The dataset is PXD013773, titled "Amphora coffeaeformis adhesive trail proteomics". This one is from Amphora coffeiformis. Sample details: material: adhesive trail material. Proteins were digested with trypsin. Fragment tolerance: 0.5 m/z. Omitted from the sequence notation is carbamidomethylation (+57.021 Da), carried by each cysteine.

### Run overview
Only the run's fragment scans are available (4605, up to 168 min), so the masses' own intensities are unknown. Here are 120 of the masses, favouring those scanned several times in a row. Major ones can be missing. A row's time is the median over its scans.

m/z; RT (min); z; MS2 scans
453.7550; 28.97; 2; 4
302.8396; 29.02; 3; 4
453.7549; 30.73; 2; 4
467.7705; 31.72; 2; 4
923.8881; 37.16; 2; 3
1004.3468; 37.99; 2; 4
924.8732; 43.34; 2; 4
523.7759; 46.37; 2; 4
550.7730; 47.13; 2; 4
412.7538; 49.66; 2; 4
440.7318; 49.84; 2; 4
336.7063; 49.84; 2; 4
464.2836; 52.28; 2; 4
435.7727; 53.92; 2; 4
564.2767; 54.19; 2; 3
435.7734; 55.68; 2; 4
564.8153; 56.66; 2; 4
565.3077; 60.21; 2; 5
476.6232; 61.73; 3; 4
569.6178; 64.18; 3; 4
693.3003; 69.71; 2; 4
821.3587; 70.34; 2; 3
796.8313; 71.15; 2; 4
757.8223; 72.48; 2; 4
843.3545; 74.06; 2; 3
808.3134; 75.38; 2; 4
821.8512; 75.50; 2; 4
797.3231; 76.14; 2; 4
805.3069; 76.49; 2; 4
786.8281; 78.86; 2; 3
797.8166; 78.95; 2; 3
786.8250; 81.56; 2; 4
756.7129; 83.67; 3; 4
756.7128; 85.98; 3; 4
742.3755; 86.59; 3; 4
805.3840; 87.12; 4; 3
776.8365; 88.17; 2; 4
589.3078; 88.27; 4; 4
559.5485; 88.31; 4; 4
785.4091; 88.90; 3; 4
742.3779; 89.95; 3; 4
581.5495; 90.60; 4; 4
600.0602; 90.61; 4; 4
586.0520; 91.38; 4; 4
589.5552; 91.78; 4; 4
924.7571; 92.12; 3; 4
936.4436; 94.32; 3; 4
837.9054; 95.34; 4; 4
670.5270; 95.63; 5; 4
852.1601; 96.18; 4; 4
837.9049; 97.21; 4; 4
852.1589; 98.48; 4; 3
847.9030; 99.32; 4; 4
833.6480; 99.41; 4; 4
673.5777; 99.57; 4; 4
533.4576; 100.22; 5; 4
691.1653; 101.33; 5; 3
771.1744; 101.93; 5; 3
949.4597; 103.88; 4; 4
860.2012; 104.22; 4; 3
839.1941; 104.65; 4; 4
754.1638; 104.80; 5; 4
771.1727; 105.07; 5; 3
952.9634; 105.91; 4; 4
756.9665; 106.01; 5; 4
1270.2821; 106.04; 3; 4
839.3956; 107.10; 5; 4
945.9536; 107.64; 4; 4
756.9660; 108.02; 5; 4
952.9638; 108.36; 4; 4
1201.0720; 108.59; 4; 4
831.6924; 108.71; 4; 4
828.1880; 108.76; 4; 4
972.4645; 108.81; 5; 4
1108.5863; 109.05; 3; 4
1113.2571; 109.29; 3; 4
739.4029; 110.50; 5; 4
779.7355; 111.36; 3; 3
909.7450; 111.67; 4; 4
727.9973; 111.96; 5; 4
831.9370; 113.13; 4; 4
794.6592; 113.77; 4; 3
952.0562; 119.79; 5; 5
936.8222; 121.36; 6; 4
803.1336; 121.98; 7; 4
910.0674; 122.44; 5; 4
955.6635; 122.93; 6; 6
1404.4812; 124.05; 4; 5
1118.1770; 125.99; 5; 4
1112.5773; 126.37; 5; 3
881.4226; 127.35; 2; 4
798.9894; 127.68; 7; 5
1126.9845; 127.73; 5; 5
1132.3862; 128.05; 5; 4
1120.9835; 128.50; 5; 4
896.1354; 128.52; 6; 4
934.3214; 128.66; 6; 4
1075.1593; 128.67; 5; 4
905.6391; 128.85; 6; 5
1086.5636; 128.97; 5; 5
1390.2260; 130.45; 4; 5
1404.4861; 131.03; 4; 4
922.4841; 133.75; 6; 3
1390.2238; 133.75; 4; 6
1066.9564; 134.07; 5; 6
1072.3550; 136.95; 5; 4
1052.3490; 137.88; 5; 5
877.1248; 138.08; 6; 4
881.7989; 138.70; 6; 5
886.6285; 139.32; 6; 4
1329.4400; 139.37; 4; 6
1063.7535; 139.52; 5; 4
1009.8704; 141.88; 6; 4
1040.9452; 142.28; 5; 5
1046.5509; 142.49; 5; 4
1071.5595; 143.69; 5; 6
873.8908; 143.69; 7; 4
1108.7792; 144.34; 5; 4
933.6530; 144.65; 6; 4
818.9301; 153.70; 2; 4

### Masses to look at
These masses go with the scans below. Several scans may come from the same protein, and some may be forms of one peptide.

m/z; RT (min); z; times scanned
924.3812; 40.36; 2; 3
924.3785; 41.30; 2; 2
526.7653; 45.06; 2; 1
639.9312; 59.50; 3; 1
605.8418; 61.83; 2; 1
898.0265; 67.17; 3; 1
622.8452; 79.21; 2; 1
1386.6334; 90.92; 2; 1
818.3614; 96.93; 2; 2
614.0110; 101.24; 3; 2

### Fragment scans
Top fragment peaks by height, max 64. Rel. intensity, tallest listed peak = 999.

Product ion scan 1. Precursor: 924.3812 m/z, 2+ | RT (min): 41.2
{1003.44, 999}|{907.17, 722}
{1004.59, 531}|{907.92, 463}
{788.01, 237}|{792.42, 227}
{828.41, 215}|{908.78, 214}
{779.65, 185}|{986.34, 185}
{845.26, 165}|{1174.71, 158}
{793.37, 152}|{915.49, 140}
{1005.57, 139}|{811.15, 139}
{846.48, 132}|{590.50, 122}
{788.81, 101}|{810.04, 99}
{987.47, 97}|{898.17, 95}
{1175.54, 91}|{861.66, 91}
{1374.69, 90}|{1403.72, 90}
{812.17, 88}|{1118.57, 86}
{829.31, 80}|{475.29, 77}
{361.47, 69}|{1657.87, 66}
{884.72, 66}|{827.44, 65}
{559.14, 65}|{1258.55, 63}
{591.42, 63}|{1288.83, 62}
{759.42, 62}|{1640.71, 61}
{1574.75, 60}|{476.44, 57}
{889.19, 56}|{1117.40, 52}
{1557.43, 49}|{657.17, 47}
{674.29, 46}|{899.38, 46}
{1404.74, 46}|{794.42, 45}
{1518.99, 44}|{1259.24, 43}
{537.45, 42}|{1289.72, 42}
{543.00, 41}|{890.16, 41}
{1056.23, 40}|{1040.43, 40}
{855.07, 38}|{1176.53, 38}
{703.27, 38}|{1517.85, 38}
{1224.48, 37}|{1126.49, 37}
Peak identities:
| m/z | ion |
|---|---|
| 361.47 | y3 +SVR |
| 475.29 | y4 +N |
| 590.50 | y5 +D |
| 792.42 | y7 +SD |
| 1003.44 | y9 +PN |
| 1117.40 | y10 +N |
| 1174.71 | y11 +G |
| 1403.72 | y13 +NN[+0.9840] |
| 1517.85 | y14 +N |
| 759.42 | y14++ |
| 788.01 | y15++ +G |
| 674.29 | b6 |
| 845.26 | b8 +GN |
| 1258.55 | b12 |
| 986.34 | y9-NH3 |
| 657.17 | b6-NH3 |
| 827.44 | b8-H2O |
| 828.41 | b8-NH3 |
| 1126.49 | b11-NH3 |
| 703.27 | a7 |
| 915.49 | p-H2O++ |
| 591.42 | y5 iso1 |
| 829.31 | b8-NH3 iso1 |
| 987.47 | y9-NH3 iso1 |
| 1004.59 | y9 iso1 |
| 1175.54 | y11 iso1 |
| 1404.74 | y13 iso1 |
| 1518.99 | y14 iso1 |
Peptide: CLGNNN[+0.9840]GNPNSDDNSVR
Probability: 85%
Also possible: CLGNN[+0.9840]NGNPNSDDNSVR - 10%
Source protein: VWFD domain-containing protein (A0A516EZ46)

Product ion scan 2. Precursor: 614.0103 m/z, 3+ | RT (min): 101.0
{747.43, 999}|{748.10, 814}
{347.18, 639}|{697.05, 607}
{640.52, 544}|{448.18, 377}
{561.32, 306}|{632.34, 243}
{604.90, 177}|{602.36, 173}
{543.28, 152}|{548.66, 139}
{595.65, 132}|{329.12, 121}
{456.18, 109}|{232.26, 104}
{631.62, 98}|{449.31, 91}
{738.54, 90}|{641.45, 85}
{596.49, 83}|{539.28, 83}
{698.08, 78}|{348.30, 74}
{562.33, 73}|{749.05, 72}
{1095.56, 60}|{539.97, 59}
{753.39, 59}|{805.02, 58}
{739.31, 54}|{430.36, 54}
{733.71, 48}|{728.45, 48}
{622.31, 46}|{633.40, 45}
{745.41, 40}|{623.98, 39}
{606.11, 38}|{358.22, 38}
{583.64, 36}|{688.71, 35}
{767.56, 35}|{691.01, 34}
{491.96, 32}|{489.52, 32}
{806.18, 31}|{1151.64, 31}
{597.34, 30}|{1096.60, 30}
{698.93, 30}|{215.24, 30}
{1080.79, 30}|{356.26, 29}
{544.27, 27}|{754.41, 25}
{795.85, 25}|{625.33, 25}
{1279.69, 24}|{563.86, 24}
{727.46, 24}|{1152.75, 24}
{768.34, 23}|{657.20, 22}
Peak identities:
| m/z | ion |
|---|---|
| 232.26 | y2 +GR |
| 347.18 | y3 +N[+0.9840] |
| 448.18 | y4 +T |
| 561.32 | y5 +L |
| 632.34 | y6 +A |
| 745.41 | y7 +I |
| 456.18 | b4 |
| 491.96 | b9++ |
| 1095.56 | b10 +I |
| 548.66 | b10++ |
| 604.90 | b11++ +I |
| 1279.69 | b12 +A |
| 640.52 | b12++ |
| 697.05 | b13++ +L |
| 747.43 | b14++ +T |
| 805.02 | b15++ +N[+0.9840] |
| 329.12 | y3-H2O |
| 543.28 | y5-H2O |
| 727.46 | y7-H2O |
| 728.45 | y7-NH3 |
| 539.28 | b10-H2O++ |
| 631.62 | b12-H2O++ |
| 738.54 | b14-H2O++ |
| 449.31 | y4 iso1 |
| 562.33 | y5 iso1 |
| 633.40 | y6 iso1 |
| 1096.60 | b10 iso1 |
Peptide: KVDLPDNLSIIALTN[+0.9840]GR
Probability: 99%
Source protein: VWFD domain-containing protein (A0A516EZ61)

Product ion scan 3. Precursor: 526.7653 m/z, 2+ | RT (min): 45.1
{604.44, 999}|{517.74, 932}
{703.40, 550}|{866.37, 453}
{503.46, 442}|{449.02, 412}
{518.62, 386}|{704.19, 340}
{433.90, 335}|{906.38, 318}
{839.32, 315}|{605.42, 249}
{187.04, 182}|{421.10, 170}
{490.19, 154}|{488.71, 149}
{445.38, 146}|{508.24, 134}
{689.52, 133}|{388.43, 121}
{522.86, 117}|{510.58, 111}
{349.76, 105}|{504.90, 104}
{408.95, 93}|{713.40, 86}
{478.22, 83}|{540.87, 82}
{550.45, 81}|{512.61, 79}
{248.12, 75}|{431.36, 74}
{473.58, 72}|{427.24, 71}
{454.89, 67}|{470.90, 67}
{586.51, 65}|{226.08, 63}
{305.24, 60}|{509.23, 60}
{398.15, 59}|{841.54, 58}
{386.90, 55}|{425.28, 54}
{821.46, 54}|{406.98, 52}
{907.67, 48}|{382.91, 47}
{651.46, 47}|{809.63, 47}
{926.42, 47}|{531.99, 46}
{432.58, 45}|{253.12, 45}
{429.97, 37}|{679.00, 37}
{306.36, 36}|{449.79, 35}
Peak identities:
| m/z | ion |
|---|---|
| 388.43 | y3 +QLK |
| 503.46 | y4 +D |
| 604.44 | y5 +T |
| 703.40 | y6 +V |
| 866.37 | y7 +Y |
| 433.90 | y7++ |
| 187.04 | b2 +GE |
| 449.02 | b4 +YV |
| 550.45 | b5 +T |
| 906.38 | b8 +DQL |
| 421.10 | a4 |
| 517.74 | p-H2O++ |
| 605.42 | y5 iso1 |
Peptide: GEYVTDQLK
Probability: 99%
Source protein: VWFD domain-containing protein (A0A516EZ43)

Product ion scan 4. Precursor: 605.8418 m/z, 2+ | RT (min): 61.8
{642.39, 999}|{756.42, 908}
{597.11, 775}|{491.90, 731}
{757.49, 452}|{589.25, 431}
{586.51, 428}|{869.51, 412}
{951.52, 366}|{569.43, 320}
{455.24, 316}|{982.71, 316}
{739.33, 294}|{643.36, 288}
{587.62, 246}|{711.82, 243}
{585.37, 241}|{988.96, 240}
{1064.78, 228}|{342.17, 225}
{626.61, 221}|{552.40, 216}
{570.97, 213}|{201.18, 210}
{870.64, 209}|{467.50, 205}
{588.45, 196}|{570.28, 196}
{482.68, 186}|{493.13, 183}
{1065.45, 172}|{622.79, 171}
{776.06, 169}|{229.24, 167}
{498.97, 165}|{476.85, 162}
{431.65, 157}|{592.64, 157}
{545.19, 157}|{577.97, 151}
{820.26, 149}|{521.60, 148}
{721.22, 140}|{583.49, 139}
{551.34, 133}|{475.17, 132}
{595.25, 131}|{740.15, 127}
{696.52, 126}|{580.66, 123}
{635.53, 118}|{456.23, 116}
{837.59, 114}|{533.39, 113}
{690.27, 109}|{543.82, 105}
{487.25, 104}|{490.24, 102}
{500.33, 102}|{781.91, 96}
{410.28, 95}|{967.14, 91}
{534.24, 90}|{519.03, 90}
Peak identities:
| m/z | ion |
|---|---|
| 585.37 | y5 |
| 642.39 | y6 +G |
| 756.42 | y7 +N |
| 869.51 | y8 +L |
| 982.71 | y9 +L |
| 491.90 | y9++ |
| 229.24 | b2 +VE |
| 342.17 | b3 +L |
| 455.24 | b4 +L |
| 569.43 | b5 +N |
| 837.59 | b8 +GPN |
| 951.52 | b9 +N |
| 1064.78 | b10 +I |
| 551.34 | b5-H2O |
| 552.40 | b5-NH3 |
| 201.18 | a2 |
| 597.11 | p-H2O++ |
| 456.23 | b4 iso1 |
| 643.36 | y6 iso1 |
| 757.49 | y7 iso1 |
| 870.64 | y8 iso1 |
Peptide: VELLNGPNNIK
Probability: 99%
Source protein: Uncharacterized protein (ACOF00016_LOCUS17209, A0A7S3LIC3)

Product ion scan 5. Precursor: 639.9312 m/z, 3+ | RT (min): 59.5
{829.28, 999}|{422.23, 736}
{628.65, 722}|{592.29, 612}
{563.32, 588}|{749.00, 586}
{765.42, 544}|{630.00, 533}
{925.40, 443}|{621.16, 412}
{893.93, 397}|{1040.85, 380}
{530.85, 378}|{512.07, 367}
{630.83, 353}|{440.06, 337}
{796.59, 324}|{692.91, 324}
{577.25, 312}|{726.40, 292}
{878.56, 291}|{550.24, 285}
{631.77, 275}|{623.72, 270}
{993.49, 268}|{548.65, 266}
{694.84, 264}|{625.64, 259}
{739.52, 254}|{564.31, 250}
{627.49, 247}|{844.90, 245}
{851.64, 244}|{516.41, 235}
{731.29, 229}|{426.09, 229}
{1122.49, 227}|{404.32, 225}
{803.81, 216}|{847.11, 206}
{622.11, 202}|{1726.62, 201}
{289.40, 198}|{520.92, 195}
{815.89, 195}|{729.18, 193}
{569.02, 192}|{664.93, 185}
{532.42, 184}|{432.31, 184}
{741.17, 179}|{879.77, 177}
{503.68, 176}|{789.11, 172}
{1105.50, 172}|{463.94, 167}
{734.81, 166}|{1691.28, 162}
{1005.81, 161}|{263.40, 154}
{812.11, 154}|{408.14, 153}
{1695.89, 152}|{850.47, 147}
Peak identities:
| m/z | ion |
|---|---|
| 422.23 | y3 +CDK |
| 592.29 | y5 +GL |
| 739.52 | y6 +M[+15.9949] |
| 796.59 | y7 +G |
| 925.40 | y8 +E |
| 520.92 | y9++ +D |
| 577.25 | y10++ +I |
| 844.90 | y14++ |
| 765.42 | b6 |
| 878.56 | b7 +I |
| 440.06 | b7++ |
| 993.49 | b8 +D |
| 1122.49 | b9 +E |
| 749.00 | b13++ |
| 829.28 | b14++ +C |
| 404.32 | y3-H2O |
| 850.47 | a7 |
Peptide: NN[+0.9840]KYDEIDEGM[+15.9949]GLCDK
Probability: 55%
Also possible: N[+0.9840]NKYDEIDEGM[+15.9949]GLCDK - 40%
Source protein: VWFD domain-containing protein (A0A516EZ46)

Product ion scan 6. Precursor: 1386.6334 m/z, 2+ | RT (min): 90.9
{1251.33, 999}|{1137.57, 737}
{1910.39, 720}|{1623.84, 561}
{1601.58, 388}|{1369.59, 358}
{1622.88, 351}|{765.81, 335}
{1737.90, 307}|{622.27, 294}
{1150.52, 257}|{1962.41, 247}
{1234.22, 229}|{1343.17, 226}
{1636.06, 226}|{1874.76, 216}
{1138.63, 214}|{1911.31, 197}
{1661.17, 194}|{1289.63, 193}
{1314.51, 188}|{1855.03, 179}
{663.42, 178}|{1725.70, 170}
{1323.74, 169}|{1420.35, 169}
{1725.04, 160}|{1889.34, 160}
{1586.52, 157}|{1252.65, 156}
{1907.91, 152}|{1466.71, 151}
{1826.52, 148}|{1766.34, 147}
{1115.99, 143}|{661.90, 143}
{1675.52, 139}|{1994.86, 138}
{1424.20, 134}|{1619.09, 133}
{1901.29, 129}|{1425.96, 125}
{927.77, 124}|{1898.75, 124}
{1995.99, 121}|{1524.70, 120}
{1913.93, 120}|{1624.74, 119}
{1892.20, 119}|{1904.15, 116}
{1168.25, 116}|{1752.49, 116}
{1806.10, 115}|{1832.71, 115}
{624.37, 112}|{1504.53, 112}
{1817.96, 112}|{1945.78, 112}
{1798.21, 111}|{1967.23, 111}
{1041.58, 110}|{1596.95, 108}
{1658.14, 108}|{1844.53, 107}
Peak identities:
| m/z | ion |
|---|---|
| 1137.57 | y10 |
| 1466.71 | y13 +TDL |
| 1622.88 | y15 +GV |
| 1737.90 | y16 +D |
| 622.27 | b5 |
| 1150.52 | b10 |
| 1289.63 | b12-NH3 |
| 1817.96 | a17 |
| 1138.63 | y10 iso1 |
Peptide: LSCNFQIGDDGVTDLPIAGHCEPEK
Probability: 90%
Source protein: VWFD domain-containing protein (A0A516EZ46)

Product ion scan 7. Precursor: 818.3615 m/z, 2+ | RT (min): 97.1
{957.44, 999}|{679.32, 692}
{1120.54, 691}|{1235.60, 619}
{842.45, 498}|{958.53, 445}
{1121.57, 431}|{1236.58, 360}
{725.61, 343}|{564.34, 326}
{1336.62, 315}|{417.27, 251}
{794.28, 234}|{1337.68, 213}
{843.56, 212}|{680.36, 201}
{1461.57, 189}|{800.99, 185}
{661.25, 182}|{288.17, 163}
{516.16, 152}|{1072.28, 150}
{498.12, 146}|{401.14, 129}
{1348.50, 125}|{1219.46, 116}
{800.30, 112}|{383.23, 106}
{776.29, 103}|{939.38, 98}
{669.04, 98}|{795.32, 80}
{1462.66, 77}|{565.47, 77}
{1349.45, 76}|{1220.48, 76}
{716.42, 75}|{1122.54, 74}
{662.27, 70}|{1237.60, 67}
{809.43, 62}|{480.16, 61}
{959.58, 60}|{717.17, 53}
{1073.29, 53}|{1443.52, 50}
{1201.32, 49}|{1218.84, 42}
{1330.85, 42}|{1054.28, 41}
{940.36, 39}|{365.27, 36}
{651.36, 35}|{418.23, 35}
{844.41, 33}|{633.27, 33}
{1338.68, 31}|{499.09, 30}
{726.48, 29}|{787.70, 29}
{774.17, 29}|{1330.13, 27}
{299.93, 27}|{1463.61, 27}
Peak identities:
| m/z | ion |
|---|---|
| 288.17 | y2 +IR |
| 417.27 | y3 +E |
| 564.34 | y4 +F |
| 842.45 | y6 +YD |
| 957.44 | y7 +D |
| 1120.54 | y8 +Y |
| 1235.60 | y9 +D |
| 1336.62 | y10 +T |
| 669.04 | y10++ |
| 725.61 | y11++ +L |
| 401.14 | b4 |
| 516.16 | b5 +D |
| 794.28 | b7 +YD |
| 1072.28 | b9 +YD |
| 1219.46 | b10 +F |
| 1348.50 | b11 +E |
| 1461.57 | b12 +I |
| 716.42 | y11-H2O++ |
| 383.23 | b4-H2O |
| 498.12 | b5-H2O |
| 661.25 | b6-H2O |
| 776.29 | b7-H2O |
| 939.38 | b8-H2O |
| 1443.52 | b12-H2O |
| 651.36 | a6 |
| 679.32 | y5 or b6 |
| 809.43 | p-H2O++ |
| 418.23 | y3 iso1 |
| 499.09 | b5-H2O iso1 |
| 565.47 | y4 iso1 |
| 795.32 | b7 iso1 |
| 843.56 | y6 iso1 |
| 958.53 | y7 iso1 |
| 1073.29 | b9 iso1 |
| 1121.57 | y8 iso1 |
| 1220.48 | b10 iso1 |
| 1236.58 | y9 iso1 |
| 1337.68 | y10 iso1 |
| 1349.45 | b11 iso1 |
| 1462.66 | b12 iso1 |
Peptide: ADLTDYDYDFEIR
Probability: 99%
Source protein: VWFD domain-containing protein (A0A516EZ61)

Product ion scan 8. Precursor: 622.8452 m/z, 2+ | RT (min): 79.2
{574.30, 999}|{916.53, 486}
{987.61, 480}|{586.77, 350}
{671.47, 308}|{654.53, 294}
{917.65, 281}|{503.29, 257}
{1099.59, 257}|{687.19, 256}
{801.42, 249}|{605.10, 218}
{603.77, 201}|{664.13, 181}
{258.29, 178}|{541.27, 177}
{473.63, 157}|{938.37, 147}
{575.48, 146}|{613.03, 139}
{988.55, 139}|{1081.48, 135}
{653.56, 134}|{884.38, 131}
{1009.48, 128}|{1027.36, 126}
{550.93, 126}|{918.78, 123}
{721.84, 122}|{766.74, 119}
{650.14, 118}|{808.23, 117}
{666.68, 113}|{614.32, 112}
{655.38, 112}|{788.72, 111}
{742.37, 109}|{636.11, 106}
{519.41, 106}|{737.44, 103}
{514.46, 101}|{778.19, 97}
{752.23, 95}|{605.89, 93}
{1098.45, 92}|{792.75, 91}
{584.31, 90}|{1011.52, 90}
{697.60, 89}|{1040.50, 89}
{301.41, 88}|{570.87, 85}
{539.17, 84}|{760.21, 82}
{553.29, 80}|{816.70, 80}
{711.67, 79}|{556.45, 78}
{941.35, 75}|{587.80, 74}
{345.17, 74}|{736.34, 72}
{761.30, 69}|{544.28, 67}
Peak identities:
| m/z | ion |
|---|---|
| 503.29 | y5 |
| 574.30 | y6 +A |
| 801.42 | y8 +NI |
| 916.53 | y9 +D |
| 987.61 | y10 +A |
| 550.93 | y11++ +L |
| 258.29 | b3 +SGL |
| 671.47 | b7 |
| 742.37 | b8 +A |
| 1027.36 | b11 +TLA |
| 1098.45 | b12 +A |
| 556.45 | y6-H2O |
| 541.27 | b6-NH3 |
| 1009.48 | b11-H2O |
| 1081.48 | b12-NH3 |
| 575.48 | y6 iso1 |
| 917.65 | y9 iso1 |
| 988.55 | y10 iso1 |
Peptide: SGLADNIATLAAK
Probability: 99%
Source protein: TOG domain-containing protein (ACOF00016_LOCUS6237, A0A7S3L267)

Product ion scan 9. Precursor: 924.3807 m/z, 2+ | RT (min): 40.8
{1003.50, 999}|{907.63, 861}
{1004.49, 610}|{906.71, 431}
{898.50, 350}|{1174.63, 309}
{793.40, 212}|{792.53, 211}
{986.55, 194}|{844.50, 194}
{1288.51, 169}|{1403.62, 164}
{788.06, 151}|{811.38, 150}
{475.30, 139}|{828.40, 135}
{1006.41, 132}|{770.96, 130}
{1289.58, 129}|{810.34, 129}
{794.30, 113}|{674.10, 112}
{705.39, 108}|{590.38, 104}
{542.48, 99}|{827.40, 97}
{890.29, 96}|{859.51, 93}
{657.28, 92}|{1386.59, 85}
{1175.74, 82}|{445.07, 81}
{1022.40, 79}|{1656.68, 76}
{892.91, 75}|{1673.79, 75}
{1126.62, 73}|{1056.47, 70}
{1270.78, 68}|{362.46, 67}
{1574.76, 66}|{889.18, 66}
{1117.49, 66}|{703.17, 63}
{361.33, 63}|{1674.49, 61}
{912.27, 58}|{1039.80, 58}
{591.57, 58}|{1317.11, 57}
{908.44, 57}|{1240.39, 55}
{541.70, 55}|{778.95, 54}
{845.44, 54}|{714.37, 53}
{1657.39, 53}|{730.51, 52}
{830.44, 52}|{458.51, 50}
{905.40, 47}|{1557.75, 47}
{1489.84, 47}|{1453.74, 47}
The same precursor as scan 1 and at about the same time. The peaks in common include scan 1's y4, y5, y7, y9, y10, y11, y13 and y15++.
Peak identities:
| m/z | ion |
|---|---|
| 361.33 | y3 +SVR |
| 475.30 | y4 +N |
| 590.38 | y5 +D |
| 705.39 | y6 +D |
| 792.53 | y7 +S |
| 1003.50 | y9 +PN |
| 1117.49 | y10 +N |
| 1174.63 | y11 +G |
| 1289.58 | y12 +N[+0.9840] |
| 1403.62 | y13 +N |
| 788.06 | y15++ +GN |
| 844.50 | y16++ +L |
| 1056.47 | b10 |
| 1673.79 | b16 |
| 986.55 | y9-NH3 |
| 1386.59 | y13-NH3 |
| 657.28 | b6-NH3 |
| 714.37 | b7-NH3 |
| 827.40 | b8-H2O |
| 828.40 | b8-NH3 |
| 1126.62 | b11-NH3 |
| 1240.39 | b12-H2O |
| 1656.68 | b16-NH3 |
| 1004.49 | y9 iso1 |
| 1175.74 | y11 iso1 |
Peptide: CLGNNN[+0.9840]GNPNSDDNSVR
Probability: 85%
Also possible: CLGNN[+0.9840]NGNPNSDDNSVR - 10%
Source protein: VWFD domain-containing protein (A0A516EZ46)

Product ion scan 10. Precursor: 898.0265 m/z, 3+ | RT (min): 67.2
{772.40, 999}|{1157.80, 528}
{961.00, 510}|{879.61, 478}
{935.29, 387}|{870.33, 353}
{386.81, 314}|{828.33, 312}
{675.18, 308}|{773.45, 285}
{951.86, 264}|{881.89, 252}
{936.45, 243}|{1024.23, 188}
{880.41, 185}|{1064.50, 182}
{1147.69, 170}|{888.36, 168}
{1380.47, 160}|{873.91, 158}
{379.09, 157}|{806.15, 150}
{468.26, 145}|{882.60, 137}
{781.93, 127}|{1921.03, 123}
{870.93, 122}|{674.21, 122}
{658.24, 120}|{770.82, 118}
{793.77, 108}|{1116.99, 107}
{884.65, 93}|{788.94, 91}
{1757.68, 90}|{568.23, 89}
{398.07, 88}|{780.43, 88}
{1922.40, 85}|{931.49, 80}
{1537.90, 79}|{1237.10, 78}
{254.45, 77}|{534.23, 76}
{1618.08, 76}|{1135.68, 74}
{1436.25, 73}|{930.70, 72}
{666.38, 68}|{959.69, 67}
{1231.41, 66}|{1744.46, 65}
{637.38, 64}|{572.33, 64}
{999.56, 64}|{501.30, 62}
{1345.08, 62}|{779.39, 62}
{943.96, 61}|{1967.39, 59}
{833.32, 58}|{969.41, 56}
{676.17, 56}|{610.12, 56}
Peak identities:
| m/z | ion |
|---|---|
| 675.18 | y5 |
| 772.40 | y6 +P |
| 386.81 | y6++ |
| 935.29 | y7 +Y |
| 468.26 | y7++ |
| 1064.50 | y8 +E |
| 1135.68 | y9 +A |
| 568.23 | y9++ |
| 674.21 | y11++ +PD |
| 788.94 | y14++ +DGG |
| 881.89 | y16++ +GE |
| 1157.80 | y23++ |
| 379.09 | b3 +FAC |
| 1231.41 | b13 |
| 779.39 | b17++ |
| 1757.68 | b19 +AE |
| 879.61 | b19++ |
| 961.00 | b20++ +Y |
| 658.24 | y5-NH3 |
| 572.33 | b6-H2O |
| 969.41 | b11-H2O |
| 870.33 | b19-H2O++ |
| 951.86 | b20-H2O++ |
| 676.17 | y5 iso1 |
| 773.45 | y6 iso1 |
| 936.45 | y7 iso1 |
Peptide: FACPGGGPGEGEDGGPDAEYPNCEPR
Probability: 90%
Source protein: VWFD domain-containing protein (A0A516EZ43)

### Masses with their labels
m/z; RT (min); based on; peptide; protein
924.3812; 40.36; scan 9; CLGNNN[+0.9840]GNPNSDDNSVR (site uncertain); VWFD domain-containing protein (A0A516EZ46)
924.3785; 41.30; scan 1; CLGNNN[+0.9840]GNPNSDDNSVR (site uncertain); VWFD domain-containing protein (A0A516EZ46)
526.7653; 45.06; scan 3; GEYVTDQLK; VWFD domain-containing protein (A0A516EZ43)
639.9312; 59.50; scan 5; NN[+0.9840]KYDEIDEGM[+15.9949]GLCDK (site uncertain); VWFD domain-containing protein (A0A516EZ46)
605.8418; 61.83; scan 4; VELLNGPNNIK; Uncharacterized protein (A0A7S3LIC3)
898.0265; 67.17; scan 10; FACPGGGPGEGEDGGPDAEYPNCEPR; VWFD domain-containing protein (A0A516EZ43)
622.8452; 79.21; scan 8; SGLADNIATLAAK; TOG domain-containing protein (A0A7S3L267)
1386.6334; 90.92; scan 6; LSCNFQIGDDGVTDLPIAGHCEPEK; VWFD domain-containing protein (A0A516EZ46)
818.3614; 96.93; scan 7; ADLTDYDYDFEIR; VWFD domain-containing protein (A0A516EZ61)
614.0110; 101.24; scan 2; KVDLPDNLSIIALTN[+0.9840]GR; VWFD domain-containing protein (A0A516EZ61)

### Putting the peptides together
- Scans 1, 5, 6 and 9: 3 peptides of VWFD domain-containing protein (A0A516EZ46). These scans cover residues 41-56 and 60-101 of its 464 residues.
- Scans 2 and 7: 2 peptides of VWFD domain-containing protein (A0A516EZ61). These scans cover residues 213-229 and 621-633 of its 999 residues.
- Scans 3 and 10: 2 peptides of VWFD domain-containing protein (A0A516EZ43). These scans cover residues 35-43 and 103-128 of its 500 residues.